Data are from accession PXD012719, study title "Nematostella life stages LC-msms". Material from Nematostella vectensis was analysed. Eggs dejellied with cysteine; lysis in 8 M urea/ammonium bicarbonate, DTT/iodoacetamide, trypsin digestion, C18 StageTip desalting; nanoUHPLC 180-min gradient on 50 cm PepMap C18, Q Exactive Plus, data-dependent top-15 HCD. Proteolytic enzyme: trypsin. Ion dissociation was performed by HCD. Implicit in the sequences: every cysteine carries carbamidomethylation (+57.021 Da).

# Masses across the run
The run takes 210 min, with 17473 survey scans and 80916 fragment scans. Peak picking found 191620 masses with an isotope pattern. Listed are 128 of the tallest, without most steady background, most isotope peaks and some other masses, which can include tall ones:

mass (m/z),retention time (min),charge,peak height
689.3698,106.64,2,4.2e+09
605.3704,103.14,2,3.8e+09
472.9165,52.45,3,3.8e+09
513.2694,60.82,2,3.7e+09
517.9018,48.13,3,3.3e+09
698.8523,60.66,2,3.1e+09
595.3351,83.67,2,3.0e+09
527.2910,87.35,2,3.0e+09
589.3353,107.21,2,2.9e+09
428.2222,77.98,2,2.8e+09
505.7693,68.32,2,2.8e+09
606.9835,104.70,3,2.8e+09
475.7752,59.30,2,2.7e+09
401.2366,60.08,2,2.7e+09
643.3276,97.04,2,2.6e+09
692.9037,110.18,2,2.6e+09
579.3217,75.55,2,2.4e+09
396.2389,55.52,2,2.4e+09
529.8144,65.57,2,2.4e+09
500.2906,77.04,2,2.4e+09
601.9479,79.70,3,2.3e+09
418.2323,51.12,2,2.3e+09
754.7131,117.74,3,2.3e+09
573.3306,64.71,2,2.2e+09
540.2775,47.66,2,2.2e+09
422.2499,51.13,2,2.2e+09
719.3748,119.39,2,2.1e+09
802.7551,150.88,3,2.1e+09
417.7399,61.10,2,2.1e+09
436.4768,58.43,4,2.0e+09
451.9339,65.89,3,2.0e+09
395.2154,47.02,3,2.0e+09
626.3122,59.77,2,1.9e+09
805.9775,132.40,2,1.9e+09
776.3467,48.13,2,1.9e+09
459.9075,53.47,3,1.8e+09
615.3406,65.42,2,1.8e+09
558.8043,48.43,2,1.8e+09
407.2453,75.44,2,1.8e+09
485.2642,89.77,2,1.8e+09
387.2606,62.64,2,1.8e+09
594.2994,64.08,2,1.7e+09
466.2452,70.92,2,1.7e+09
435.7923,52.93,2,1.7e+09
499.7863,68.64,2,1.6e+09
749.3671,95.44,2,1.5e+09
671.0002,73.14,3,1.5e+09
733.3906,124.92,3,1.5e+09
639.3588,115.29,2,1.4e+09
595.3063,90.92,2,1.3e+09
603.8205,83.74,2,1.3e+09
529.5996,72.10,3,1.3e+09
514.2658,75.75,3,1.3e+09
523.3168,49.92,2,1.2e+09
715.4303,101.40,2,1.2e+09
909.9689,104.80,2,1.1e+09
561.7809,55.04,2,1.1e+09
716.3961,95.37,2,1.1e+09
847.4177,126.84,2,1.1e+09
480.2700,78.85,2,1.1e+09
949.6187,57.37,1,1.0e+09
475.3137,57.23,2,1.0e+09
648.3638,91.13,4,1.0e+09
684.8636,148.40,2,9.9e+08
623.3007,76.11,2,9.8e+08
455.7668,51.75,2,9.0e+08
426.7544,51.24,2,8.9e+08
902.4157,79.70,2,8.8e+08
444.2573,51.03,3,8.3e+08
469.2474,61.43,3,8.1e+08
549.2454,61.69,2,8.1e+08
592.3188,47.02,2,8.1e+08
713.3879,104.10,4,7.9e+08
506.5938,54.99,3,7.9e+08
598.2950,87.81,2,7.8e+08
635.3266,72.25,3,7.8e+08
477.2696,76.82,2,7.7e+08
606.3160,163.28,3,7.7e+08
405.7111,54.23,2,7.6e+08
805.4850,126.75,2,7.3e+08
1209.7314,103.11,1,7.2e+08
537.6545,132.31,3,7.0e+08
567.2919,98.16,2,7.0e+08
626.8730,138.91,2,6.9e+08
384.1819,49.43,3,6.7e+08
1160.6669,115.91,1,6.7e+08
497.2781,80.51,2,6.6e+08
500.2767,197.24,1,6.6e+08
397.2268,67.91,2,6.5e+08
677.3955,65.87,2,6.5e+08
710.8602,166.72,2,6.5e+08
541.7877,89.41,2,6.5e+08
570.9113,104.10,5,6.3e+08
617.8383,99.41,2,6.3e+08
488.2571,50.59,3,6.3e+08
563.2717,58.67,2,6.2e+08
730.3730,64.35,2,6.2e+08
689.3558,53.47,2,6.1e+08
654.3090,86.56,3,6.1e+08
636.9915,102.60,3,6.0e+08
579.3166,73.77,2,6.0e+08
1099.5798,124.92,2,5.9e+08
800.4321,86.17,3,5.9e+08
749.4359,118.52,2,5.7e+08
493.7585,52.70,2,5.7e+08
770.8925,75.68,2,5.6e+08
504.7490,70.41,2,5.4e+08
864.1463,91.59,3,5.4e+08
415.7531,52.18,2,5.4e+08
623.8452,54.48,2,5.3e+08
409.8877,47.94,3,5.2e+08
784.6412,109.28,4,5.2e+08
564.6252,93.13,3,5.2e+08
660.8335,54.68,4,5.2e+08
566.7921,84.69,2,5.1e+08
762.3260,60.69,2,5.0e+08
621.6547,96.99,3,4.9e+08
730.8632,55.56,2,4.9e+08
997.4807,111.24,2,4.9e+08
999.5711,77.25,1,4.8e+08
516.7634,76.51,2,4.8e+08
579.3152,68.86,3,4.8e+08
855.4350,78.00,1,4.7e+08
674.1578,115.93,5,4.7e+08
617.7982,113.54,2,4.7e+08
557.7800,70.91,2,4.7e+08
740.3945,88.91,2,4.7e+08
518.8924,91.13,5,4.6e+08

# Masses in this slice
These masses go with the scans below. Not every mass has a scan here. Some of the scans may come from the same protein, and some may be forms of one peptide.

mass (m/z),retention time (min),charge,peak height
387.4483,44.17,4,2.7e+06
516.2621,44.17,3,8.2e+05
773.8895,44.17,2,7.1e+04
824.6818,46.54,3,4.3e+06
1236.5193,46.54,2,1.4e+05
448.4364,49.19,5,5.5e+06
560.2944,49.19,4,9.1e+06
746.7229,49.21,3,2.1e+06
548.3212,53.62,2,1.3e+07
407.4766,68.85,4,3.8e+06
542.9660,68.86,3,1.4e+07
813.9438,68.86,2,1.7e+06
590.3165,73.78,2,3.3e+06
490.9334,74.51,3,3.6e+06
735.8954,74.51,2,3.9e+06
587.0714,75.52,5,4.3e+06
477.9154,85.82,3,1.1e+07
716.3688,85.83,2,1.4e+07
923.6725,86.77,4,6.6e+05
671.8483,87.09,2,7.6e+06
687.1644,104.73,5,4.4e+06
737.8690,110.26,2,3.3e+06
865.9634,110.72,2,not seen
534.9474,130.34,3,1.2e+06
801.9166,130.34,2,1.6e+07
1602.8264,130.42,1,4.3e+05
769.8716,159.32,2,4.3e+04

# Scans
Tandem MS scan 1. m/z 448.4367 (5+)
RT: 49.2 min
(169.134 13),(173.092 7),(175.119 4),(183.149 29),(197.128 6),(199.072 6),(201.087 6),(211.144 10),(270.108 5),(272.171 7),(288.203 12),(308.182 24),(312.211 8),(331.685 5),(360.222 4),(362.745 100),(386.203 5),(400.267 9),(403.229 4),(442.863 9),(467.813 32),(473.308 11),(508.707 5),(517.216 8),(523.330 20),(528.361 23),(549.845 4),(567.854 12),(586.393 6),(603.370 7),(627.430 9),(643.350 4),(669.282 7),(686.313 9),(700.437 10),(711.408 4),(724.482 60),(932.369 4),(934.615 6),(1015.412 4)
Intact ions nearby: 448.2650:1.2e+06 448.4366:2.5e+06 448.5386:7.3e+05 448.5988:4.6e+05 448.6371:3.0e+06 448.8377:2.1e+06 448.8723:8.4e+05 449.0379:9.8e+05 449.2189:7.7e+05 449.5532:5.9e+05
Candidates:
  KQEEGNMDTAAEPIPVKKPR: firm, 99%
From: Nuclear autoantigenic sperm protein (NEMVEDRAFT_v1g245662, A7SJG6)
Fragment assignments:
ion	m/z
int(PV-28)	169.134
int(TA)	173.092
y1	175.119
int(PI-28)	183.149
int(PV)	197.128
int(AE)	201.087
int(PI)	211.144
y2	272.171
y8^3	312.211
y6^2	362.745
b3	386.203
y3	400.267
y8^2	467.813
b9-17^2	508.707
b9^2	517.216
y9-18^2	523.330
y4	528.361
y10^2	567.854
y11^2	603.370
y5	627.430
b6-17	669.282
b6	686.313
y13^2	711.408
y6	724.482
b8	932.369
y8	934.615
b9-18	1015.412

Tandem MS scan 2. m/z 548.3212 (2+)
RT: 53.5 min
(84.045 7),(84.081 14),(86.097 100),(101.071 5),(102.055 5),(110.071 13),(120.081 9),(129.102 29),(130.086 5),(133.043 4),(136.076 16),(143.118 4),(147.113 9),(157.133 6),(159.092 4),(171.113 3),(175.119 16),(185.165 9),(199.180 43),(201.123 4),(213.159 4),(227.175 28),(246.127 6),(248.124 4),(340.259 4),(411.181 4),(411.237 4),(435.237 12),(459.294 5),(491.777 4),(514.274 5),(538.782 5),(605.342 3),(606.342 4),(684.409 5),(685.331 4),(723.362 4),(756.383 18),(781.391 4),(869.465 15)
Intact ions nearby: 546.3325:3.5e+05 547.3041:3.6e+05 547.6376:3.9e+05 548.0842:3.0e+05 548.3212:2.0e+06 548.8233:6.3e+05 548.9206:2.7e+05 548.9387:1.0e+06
Candidates:
  LLLAQCHLK: firm, 99%
From: Nuclear autoantigenic sperm protein (NEMVEDRAFT_v1g245662, A7SJG6)
Fragment assignments:
ion	m/z
Imm-Q-17	84.045
Imm-K-17	84.081
Imm-L/I	86.097
Imm-Q	101.071
Imm-H	110.071
y1-18	129.102
y1-17	130.086
Imm-C(cam)	133.043
y1	147.113
a2	199.180
b2	227.175
b3	340.259
int(CHL)	411.181
y7^2	435.237
y8^2	491.777
y6	756.383
y7	869.465

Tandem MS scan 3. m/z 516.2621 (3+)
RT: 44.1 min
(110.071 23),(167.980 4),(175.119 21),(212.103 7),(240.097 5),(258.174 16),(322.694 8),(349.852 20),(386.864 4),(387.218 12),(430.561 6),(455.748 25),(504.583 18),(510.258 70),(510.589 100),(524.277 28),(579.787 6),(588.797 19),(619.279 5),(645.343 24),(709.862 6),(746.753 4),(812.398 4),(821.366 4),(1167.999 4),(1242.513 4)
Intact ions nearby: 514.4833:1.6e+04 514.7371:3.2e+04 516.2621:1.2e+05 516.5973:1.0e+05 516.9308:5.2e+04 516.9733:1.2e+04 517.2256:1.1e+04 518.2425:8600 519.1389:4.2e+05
Candidates:
  QEIEHHEEAIRR: firm, 99%
From: ATP synthase F1 subunit epsilon (NEMVEDRAFT_v1g247074, A7SS84)
Fragment assignments:
ion	m/z
Imm-H	110.071
y1	175.119
b2-18	240.097
y4^2	258.174
y5^2	322.694
y6^2	387.218
y10^3	430.561
y7^2	455.748
prec-18^3	510.258
prec-17^3	510.589
y8^2	524.277
y9-18^2	579.787
y9^2	588.797
b5-18	619.279
y10^2	645.343
y11^2	709.862

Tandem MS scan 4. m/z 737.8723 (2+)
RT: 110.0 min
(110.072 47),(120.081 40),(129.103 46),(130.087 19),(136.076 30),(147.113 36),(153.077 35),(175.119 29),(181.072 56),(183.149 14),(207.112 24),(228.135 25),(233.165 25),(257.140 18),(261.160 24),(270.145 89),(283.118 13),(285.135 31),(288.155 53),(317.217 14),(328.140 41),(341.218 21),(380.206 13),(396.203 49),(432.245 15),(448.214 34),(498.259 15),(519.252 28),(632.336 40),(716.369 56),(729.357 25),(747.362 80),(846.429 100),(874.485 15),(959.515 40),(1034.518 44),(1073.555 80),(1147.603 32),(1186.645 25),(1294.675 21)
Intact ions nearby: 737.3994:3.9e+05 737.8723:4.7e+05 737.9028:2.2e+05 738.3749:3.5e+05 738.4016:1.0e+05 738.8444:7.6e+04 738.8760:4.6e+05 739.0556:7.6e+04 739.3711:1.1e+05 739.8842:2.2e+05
Candidates:
  (carb)-HFICSEILDAVK: good, 90%
From: Nuclear autoantigenic sperm protein (NEMVEDRAFT_v1g245662, A7SJG6)
Fragment assignments:
ion	m/z
Imm-H	110.072
Imm-F	120.081
y1-18	129.103
y1-17	130.087
y1	147.113
a1	153.077
b1	181.072
y3	317.217
b2	328.140
y4	432.245
prec-17^2	729.357
y8	874.485
y9	1034.518
y10	1147.603
y11	1294.675

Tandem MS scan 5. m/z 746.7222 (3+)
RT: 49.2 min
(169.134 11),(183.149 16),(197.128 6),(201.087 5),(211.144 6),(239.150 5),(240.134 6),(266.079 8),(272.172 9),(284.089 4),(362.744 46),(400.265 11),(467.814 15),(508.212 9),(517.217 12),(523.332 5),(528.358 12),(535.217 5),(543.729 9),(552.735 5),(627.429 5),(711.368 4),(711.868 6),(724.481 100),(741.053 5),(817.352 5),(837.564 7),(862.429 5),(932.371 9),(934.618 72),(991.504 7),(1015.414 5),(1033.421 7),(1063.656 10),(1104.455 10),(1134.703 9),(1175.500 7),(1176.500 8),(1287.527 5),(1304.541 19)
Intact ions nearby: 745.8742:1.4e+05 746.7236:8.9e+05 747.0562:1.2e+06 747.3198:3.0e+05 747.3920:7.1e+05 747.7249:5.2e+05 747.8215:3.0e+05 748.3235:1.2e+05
The same neutral mass as scan 1, at another charge and at about the same time. Recurring here: scan 1's y2, y3, y4, y5, y6, y6^2, y8 and y8^2.
Candidates:
  KQEEGNMDTAAEPIPVKKPR: firm, 99%
From: Nuclear autoantigenic sperm protein (NEMVEDRAFT_v1g245662, A7SJG6)
Fragment assignments:
ion	m/z
int(PV-28)	169.134
int(PI-28)	183.149
int(PV)	197.128
int(AE)	201.087
int(PI)	211.144
b2-18	239.150
b2-17	240.134
y2	272.172
y6^2	362.744
y3	400.265
y8^2	467.814
b9-18^2	508.212
b9^2	517.217
y9-18^2	523.332
y4	528.358
b10-18^2	543.729
b10^2	552.735
y5	627.429
y6	724.481
prec-17^3	741.053
b7	817.352
y7	837.564
b8	932.371
y8	934.618
y18^2	991.504
b9-18	1015.414
b9	1033.421
y9	1063.656
b10	1104.455
y10	1134.703
b11	1175.500
b11 isotope	1176.500
b12-17	1287.527
b12	1304.541

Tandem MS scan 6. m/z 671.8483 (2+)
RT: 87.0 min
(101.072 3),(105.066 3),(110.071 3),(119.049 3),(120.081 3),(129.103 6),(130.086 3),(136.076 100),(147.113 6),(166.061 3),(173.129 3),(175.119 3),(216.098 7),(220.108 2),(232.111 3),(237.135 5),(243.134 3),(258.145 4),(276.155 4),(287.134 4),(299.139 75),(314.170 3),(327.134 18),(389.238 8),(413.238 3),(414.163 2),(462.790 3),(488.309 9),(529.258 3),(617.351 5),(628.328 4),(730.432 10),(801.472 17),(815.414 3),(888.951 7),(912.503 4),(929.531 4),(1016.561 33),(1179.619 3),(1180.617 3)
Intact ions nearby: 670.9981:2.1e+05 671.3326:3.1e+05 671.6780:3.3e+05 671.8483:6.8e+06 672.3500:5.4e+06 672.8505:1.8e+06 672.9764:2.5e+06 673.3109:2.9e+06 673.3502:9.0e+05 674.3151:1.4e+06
Candidates:
  YYSQALEVLEK: firm, 99%
From: Nuclear autoantigenic sperm protein (NEMVEDRAFT_v1g245662, A7SJG6)
Fragment assignments:
ion	m/z
Imm-Q	101.072
y1-18	129.103
y1-17	130.086
Imm-Y	136.076
y1	147.113
int(SQ)	216.098
int(LE)	243.134
y2-18	258.145
y2	276.155
int(SQA)	287.134
a2	299.139
int(ALE)	314.170
b2	327.134
y3	389.238
int(ALEV)	413.238
b3	414.163
y4	488.309
y5	617.351
y6	730.432
y7	801.472
y8-17	912.503
y8	929.531
y9	1016.561
y10	1179.619
y10 isotope	1180.617

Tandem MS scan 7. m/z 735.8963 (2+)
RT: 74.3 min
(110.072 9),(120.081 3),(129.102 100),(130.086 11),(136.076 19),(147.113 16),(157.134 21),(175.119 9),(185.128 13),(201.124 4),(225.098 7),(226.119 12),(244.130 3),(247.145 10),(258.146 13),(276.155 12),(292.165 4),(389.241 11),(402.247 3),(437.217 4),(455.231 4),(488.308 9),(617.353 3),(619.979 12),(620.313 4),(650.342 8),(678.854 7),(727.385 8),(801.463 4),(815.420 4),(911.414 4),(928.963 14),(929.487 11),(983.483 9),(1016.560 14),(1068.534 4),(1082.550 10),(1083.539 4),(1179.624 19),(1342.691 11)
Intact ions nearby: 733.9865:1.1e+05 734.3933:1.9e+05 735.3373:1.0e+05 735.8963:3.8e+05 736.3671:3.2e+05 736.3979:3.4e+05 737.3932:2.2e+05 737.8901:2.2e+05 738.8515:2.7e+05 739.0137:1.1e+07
Relative to scan 6, the neutral mass is about 128.10 Da heavier. Recurring here: that scan's y1, y2, y3, y4, y5, y7, y9 and y10. Shifted by that mass: scan 6's b2 to 455.231 (b3 here).
Candidates:
  KYYSQALEVLEK: firm, 99%
From: Nuclear autoantigenic sperm protein (NEMVEDRAFT_v1g245662, A7SJG6)
Fragment assignments:
ion	m/z
y1-18	129.102
y1-17	130.086
Imm-Y	136.076
y1	147.113
int(AL-28)	157.134
int(AL)	185.128
y2-18	258.146
y2	276.155
b2	292.165
y3	389.241
b3-18	437.217
b3	455.231
y4	488.308
y5	617.353
prec-17^2	727.385
y7	801.463
b8	983.483
y9	1016.560
b9	1082.550
y10	1179.624
y11	1342.691

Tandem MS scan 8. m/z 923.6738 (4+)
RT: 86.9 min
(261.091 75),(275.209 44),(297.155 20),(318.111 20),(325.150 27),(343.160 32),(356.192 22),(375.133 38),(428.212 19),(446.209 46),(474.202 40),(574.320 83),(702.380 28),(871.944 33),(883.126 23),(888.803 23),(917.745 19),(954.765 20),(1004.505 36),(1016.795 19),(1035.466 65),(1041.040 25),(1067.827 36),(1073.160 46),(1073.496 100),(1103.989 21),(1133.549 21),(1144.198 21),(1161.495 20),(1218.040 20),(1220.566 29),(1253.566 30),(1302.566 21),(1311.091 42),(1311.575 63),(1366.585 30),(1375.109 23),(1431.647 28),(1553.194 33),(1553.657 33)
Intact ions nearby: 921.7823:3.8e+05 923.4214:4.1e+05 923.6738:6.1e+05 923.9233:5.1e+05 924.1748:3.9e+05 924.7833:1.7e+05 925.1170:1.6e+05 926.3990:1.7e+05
Candidates:
  MEGGVLGNALQDAIDEKGDQNGEESESTNGAPSDKK selected as M+1: good, 90%
  MEGGVLGN(deam)ALQDAIDEKGDQNGEESESTNGAPSDKK: speculative, 5%
Deamidation and a 13C precursor both add about 1 Da.
From: Nuclear autoantigenic sperm protein (NEMVEDRAFT_v1g245662, A7SJG6)
Fragment assignments (best match):
ion	m/z
b2	261.091
y2	275.209
b3	318.111
int(EGGV)	343.160
int(LGNA)	356.192
b4	375.133
int(ALQD)	428.212
a5	446.209
b5	474.202
y5	574.320
y7	702.380
y27^3	954.765
y10	1004.505
y30^3	1035.466
y31^3	1073.160
y31^3 isotope	1073.496
y21^2	1103.989
y11	1133.549
y34^3	1144.198
y22^2	1161.495
y23^2	1218.040
y12	1220.566
y24^2	1253.566
y25-17^2	1302.566
y25^2	1311.091
y26-17^2	1366.585
y26^2	1375.109
y27^2	1431.647

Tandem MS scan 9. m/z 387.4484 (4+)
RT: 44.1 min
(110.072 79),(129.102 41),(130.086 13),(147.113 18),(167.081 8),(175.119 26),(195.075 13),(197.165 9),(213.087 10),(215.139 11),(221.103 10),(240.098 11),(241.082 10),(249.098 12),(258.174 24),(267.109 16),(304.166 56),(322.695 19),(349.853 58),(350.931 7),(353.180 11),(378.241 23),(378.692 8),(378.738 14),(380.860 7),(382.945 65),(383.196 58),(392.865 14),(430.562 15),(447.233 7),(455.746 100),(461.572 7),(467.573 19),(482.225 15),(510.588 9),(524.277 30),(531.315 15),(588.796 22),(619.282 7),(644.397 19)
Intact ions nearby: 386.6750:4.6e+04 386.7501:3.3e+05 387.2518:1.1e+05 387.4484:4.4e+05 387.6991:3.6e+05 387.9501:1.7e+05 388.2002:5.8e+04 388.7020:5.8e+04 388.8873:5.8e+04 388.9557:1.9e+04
Same neutral mass as scan 3, at another charge and at about the same time. The peaks in common include that scan's y1, y4^2, y5^2, y7^2, y8^2, y9^2 and y10^3.
Candidates:
  QEIEHHEEAIRR: firm, 99%
From: ATP synthase F1 subunit epsilon (NEMVEDRAFT_v1g247074, A7SS84)
Fragment assignments:
ion	m/z
Imm-H	110.072
y1	175.119
b2-18	240.098
b2-17	241.082
int(EH-18)	249.098
y4^2	258.174
int(EH)	267.109
y7^3	304.166
y5^2	322.695
y8^3	349.853
b3-18	353.180
prec-18^4	382.945
prec-17^4	383.196
y9^3	392.865
y10^3	430.562
y7-17^2	447.233
y7^2	455.746
b4-18	482.225
y8^2	524.277
y9^2	588.796
b5-18	619.282

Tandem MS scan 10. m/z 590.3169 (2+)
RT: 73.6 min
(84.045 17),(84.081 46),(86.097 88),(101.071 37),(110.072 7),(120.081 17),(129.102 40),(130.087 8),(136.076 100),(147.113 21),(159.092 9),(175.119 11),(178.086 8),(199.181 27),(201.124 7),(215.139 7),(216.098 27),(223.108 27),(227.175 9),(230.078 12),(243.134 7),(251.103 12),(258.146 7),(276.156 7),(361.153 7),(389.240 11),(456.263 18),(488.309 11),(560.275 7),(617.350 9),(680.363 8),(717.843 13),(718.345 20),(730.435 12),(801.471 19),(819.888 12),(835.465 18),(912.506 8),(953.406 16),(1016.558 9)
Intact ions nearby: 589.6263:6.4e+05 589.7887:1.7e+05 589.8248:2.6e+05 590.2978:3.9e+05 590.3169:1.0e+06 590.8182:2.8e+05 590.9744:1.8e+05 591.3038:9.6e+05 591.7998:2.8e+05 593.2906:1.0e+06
Relative to scan 6, the neutral mass is about 163.06 Da lighter. The peaks in common include scan 6's y1, y2, y3, y4, y5, y6, y7 and y9. Shifted by that mass: that scan's b3 to 251.103 (b2 here).
Candidates:
  YSQALEVLEK: firm, 99%
From: Nuclear autoantigenic sperm protein (NEMVEDRAFT_v1g245662, A7SJG6)
Fragment assignments:
ion	m/z
Imm-E-18	84.045
Imm-K-17	84.081
Imm-L/I	86.097
Imm-Q	101.071
y1-18	129.102
y1-17	130.087
Imm-Y	136.076
y1	147.113
int(LE-28)	215.139
int(SQ)	216.098
a2	223.108
int(LE)	243.134
b2	251.103
y2-18	258.146
y2	276.156
b3-18	361.153
y3	389.240
y8-18^2	456.263
y4	488.309
y5	617.350
y6	730.435
y7	801.471
y8-17	912.506
y9	1016.558

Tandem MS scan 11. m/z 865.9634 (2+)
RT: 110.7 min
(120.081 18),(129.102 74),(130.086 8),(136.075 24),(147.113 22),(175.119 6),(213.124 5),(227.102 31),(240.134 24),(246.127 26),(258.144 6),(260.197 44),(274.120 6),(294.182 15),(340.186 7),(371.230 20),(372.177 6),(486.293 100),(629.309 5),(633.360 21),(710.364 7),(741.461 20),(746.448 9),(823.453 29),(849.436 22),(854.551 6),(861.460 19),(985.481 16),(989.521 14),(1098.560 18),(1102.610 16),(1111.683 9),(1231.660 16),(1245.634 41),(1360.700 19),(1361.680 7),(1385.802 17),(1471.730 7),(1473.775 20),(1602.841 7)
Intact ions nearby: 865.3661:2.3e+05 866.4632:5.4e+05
Candidates:
  KELEELQDLFPEIK: firm, 99%
From: Nuclear autoantigenic sperm protein (NEMVEDRAFT_v1g245662, A7SJG6)
Fragment assignments:
ion	m/z
Imm-F	120.081
y1-18	129.102
y1-17	130.086
y1	147.113
int(PE)	227.102
b2-18	240.134
b2	258.144
y2	260.197
int(PEI)	340.186
b3	371.230
int(ELE)	372.177
y4	486.293
b5	629.309
y5	633.360
y6	746.448
y7	861.460
b8	985.481
y8	989.521
b9	1098.560
y9	1102.610
y10	1231.660
b10	1245.634
y11	1360.700
b12	1471.730
y12	1473.775
y13	1602.841

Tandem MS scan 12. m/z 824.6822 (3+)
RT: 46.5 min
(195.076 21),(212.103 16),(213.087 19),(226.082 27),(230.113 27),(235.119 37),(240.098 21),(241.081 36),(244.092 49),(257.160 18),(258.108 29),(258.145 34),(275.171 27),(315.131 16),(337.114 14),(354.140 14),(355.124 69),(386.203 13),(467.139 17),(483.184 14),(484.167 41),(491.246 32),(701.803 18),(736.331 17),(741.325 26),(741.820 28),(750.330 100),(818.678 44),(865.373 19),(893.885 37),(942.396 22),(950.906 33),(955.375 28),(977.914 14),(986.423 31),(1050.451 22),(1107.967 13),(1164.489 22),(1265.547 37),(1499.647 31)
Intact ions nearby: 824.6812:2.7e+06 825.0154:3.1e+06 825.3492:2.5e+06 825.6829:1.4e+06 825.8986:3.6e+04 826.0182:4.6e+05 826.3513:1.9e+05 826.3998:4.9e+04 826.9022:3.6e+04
Candidates:
  QENEANGTEPHTNGQENMSEQK: firm, 99%
From: Nuclear autoantigenic sperm protein (NEMVEDRAFT_v1g245662, A7SJG6)
Fragment assignments:
ion	m/z
int(EN-18)	226.082
a2	230.113
int(PH)	235.119
b2-18	240.098
b2-17	241.081
int(EN)	244.092
y2-18	257.160
b2	258.108
y2-17	258.145
y2	275.171
int(NEA)	315.131
b3-18	354.140
b3-17	355.124
y3-18	386.203
b4-18	483.184
b4-17	484.167
y4	491.246
y12^2	701.803
y6	736.331
y13-18^2	741.325
y13-17^2	741.820
y13^2	750.330
prec-18^3	818.678
y7	865.373
y16^2	893.885
y17-17^2	942.396
y17^2	950.906
b9-18	955.375
y18-17^2	977.914
y18^2	986.423
y9	1050.451
y20^2	1107.967
y10	1164.489
y11	1265.547
y13	1499.647

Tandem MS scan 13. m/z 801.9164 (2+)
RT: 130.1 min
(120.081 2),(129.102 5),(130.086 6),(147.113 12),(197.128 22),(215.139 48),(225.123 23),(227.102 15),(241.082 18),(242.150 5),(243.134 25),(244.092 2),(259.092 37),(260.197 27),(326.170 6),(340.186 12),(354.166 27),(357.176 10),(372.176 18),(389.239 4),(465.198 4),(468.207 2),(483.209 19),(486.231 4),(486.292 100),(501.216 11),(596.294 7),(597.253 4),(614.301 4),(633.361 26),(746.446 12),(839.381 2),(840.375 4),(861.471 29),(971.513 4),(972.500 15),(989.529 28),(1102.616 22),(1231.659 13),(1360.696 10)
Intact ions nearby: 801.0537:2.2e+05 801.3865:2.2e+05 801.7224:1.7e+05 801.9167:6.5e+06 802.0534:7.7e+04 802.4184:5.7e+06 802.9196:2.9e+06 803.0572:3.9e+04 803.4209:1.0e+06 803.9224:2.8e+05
Relative to scan 11, the neutral mass is about 128.09 Da lighter. Recurring here: that scan's y4, y5, y6, y7, y8, y9, y10 and y11. Moved by the same mass: scan 11's b3 to 243.134 (b2 here), b5 to 501.216 (b4 here).
Candidates:
  ELEELQDLFPEIK: firm, 99%
From: Nuclear autoantigenic sperm protein (NEMVEDRAFT_v1g245662, A7SJG6)
Fragment assignments:
ion	m/z
Imm-F	120.081
y1-18	129.102
y1-17	130.086
y1	147.113
a2	215.139
b2-18	225.123
int(PE)	227.102
int(EE-18)	241.082
int(LQ)	242.150
b2	243.134
int(QD)	244.092
int(EE)	259.092
y2	260.197
int(PEI)	340.186
b3-18	354.166
int(LQD)	357.176
b3	372.176
y3	389.239
b4-18	483.209
y4	486.292
b4	501.216
b5-18	596.294
b5	614.301
y5	633.361
y6	746.446
b7-18	839.381
y7	861.471
y8-18	971.513
y8-17	972.500
y8	989.529
y9	1102.616
y10	1231.659
y11	1360.696

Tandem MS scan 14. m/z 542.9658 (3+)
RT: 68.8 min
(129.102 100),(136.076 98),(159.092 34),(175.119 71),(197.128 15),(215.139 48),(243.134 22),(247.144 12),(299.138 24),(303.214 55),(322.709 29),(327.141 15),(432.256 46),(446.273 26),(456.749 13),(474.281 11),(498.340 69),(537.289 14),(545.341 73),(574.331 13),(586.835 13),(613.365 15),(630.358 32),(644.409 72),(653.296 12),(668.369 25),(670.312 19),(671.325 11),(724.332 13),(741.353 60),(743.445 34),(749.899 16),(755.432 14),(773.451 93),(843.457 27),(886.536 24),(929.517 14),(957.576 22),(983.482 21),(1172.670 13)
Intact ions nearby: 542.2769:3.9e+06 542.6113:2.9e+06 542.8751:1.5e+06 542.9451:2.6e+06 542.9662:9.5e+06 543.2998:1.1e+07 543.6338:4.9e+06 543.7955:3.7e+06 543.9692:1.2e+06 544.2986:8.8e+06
Against scan 7, the neutral mass is about 156.10 Da heavier. Recurring here: that scan's b8. Shifted by that mass: that scan's y1 to 303.214 (y2 here), y2 to 432.256 (y3 here), y3 to 545.341 (y4 here), y4 to 644.409 (y5 here), y5 to 773.451 (y6 here).
Candidates:
  KYYSQALEVLEKR: firm, 99%
From: Nuclear autoantigenic sperm protein (NEMVEDRAFT_v1g245662, A7SJG6)
Fragment assignments:
ion	m/z
Imm-Y	136.076
y1	175.119
int(LE-28)	215.139
int(LE)	243.134
y2	303.214
y5^2	322.709
y3	432.256
prec-17^3	537.289
y4	545.341
y10^2	586.835
y5	644.409
b5-17	653.296
y11^2	668.369
b6-17	724.332
b6	741.353
y12^2	749.899
y6	773.451
y7	886.536
y8	957.576
b8	983.482
y10	1172.670

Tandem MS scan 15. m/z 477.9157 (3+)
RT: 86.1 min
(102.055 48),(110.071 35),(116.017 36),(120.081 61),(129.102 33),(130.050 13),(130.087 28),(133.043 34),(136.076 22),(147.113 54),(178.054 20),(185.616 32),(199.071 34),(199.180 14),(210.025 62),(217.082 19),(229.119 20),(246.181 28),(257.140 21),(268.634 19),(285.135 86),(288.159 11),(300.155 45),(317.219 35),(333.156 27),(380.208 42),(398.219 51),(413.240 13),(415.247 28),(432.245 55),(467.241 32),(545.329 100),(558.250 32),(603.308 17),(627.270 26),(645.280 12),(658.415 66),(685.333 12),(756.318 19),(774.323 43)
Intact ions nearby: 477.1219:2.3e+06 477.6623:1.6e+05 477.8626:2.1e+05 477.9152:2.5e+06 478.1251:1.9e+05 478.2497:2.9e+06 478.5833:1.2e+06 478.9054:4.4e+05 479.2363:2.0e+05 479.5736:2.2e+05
Against scan 4, the neutral mass is about 43.00 Da lighter. Shared peaks include scan 4's y1, y3 and y4. Moved by the same mass: that scan's b2 to 285.135.
Candidates:
  HFICSEILDAVK: firm, 99%
From: Nuclear autoantigenic sperm protein (NEMVEDRAFT_v1g245662, A7SJG6)
Fragment assignments:
ion	m/z
Imm-E	102.055
Imm-H	110.071
Imm-F	120.081
y1-18	129.102
y1-17	130.087
Imm-C(cam)	133.043
y1	147.113
int(SE-18)	199.071
int(SE)	217.082
int(LD)	229.119
y2	246.181
a2	257.140
b2	285.135
int(LDA)	300.155
y3	317.219
b3-18	380.208
b3	398.219
int(ILDA)	413.240
y4	432.245
y5	545.329
b4	558.250
b5-18	627.270
b5	645.280
y6	658.415
b6-18	756.318
b6	774.323

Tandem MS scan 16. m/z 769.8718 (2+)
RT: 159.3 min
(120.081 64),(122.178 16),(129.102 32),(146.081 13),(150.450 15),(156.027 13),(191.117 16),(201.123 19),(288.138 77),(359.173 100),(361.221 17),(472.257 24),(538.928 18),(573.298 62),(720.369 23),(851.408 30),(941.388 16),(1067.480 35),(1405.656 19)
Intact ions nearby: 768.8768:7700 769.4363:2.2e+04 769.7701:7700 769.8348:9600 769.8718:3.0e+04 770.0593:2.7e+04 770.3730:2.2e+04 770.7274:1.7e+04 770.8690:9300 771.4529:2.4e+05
Candidates:
  (carb)-IMALSEMFPDSVR: good, 90%
From: Mitochondrial import receptor subunit TOM22 homolog (NEMVEDRAFT_v1g126388, A7SPU1)
Fragment assignments:
ion	m/z
Imm-F	120.081
a1	129.102
int(LS)	201.123
b2	288.138
b3	359.173
y3	361.221
b4	472.257
y5	573.298
y6	720.369
y7	851.408
y9	1067.480

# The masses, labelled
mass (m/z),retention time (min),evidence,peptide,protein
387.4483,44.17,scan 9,QEIEHHEEAIRR,ATP synthase F1 subunit epsilon (A7SS84)
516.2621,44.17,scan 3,QEIEHHEEAIRR,ATP synthase F1 subunit epsilon (A7SS84)
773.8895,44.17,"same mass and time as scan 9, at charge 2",QEIEHHEEAIRR,ATP synthase F1 subunit epsilon (A7SS84)
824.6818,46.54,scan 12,QENEANGTEPHTNGQENMSEQK,Nuclear autoantigenic sperm protein (A7SJG6)
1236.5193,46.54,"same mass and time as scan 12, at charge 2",QENEANGTEPHTNGQENMSEQK,Nuclear autoantigenic sperm protein (A7SJG6)
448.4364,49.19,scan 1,KQEEGNMDTAAEPIPVKKPR,Nuclear autoantigenic sperm protein (A7SJG6)
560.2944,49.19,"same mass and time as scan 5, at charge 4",KQEEGNMDTAAEPIPVKKPR,Nuclear autoantigenic sperm protein (A7SJG6)
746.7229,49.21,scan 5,KQEEGNMDTAAEPIPVKKPR,Nuclear autoantigenic sperm protein (A7SJG6)
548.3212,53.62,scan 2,LLLAQCHLK,Nuclear autoantigenic sperm protein (A7SJG6)
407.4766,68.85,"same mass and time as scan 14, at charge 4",KYYSQALEVLEKR,Nuclear autoantigenic sperm protein (A7SJG6)
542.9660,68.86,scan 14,KYYSQALEVLEKR,Nuclear autoantigenic sperm protein (A7SJG6)
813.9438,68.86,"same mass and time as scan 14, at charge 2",KYYSQALEVLEKR,Nuclear autoantigenic sperm protein (A7SJG6)
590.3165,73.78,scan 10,YSQALEVLEK,Nuclear autoantigenic sperm protein (A7SJG6)
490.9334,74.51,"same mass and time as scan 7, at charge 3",KYYSQALEVLEK,Nuclear autoantigenic sperm protein (A7SJG6)
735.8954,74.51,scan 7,KYYSQALEVLEK,Nuclear autoantigenic sperm protein (A7SJG6)
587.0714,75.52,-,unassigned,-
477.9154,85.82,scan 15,HFICSEILDAVK,Nuclear autoantigenic sperm protein (A7SJG6)
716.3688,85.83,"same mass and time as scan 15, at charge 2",HFICSEILDAVK,Nuclear autoantigenic sperm protein (A7SJG6)
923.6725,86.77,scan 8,MEGGVLGNALQDAIDEKGDQNGEESESTNGAPSDKK selected as M+1,Nuclear autoantigenic sperm protein (A7SJG6)
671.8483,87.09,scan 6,YYSQALEVLEK,Nuclear autoantigenic sperm protein (A7SJG6)
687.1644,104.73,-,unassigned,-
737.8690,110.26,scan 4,(carb)-HFICSEILDAVK,Nuclear autoantigenic sperm protein (A7SJG6)
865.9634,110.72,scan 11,KELEELQDLFPEIK,Nuclear autoantigenic sperm protein (A7SJG6)
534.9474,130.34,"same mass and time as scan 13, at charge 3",ELEELQDLFPEIK,Nuclear autoantigenic sperm protein (A7SJG6)
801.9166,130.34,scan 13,ELEELQDLFPEIK,Nuclear autoantigenic sperm protein (A7SJG6)
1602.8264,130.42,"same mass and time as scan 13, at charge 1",ELEELQDLFPEIK,Nuclear autoantigenic sperm protein (A7SJG6)
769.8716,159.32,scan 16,(carb)-IMALSEMFPDSVR,Mitochondrial import receptor subunit TOM22 homolog (A7SPU1)

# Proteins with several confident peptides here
- Scans 1, 2, 4, 5, 6, 7, 8, 10, 11, 12, 13, 14 and 15: 11 peptides of Nuclear autoantigenic sperm protein (NEMVEDRAFT_v1g245662, A7SJG6). These scans cover residues 36-47, 85-120, 276-284, 295-307, 339-352 and 396-437 of its 449 residues.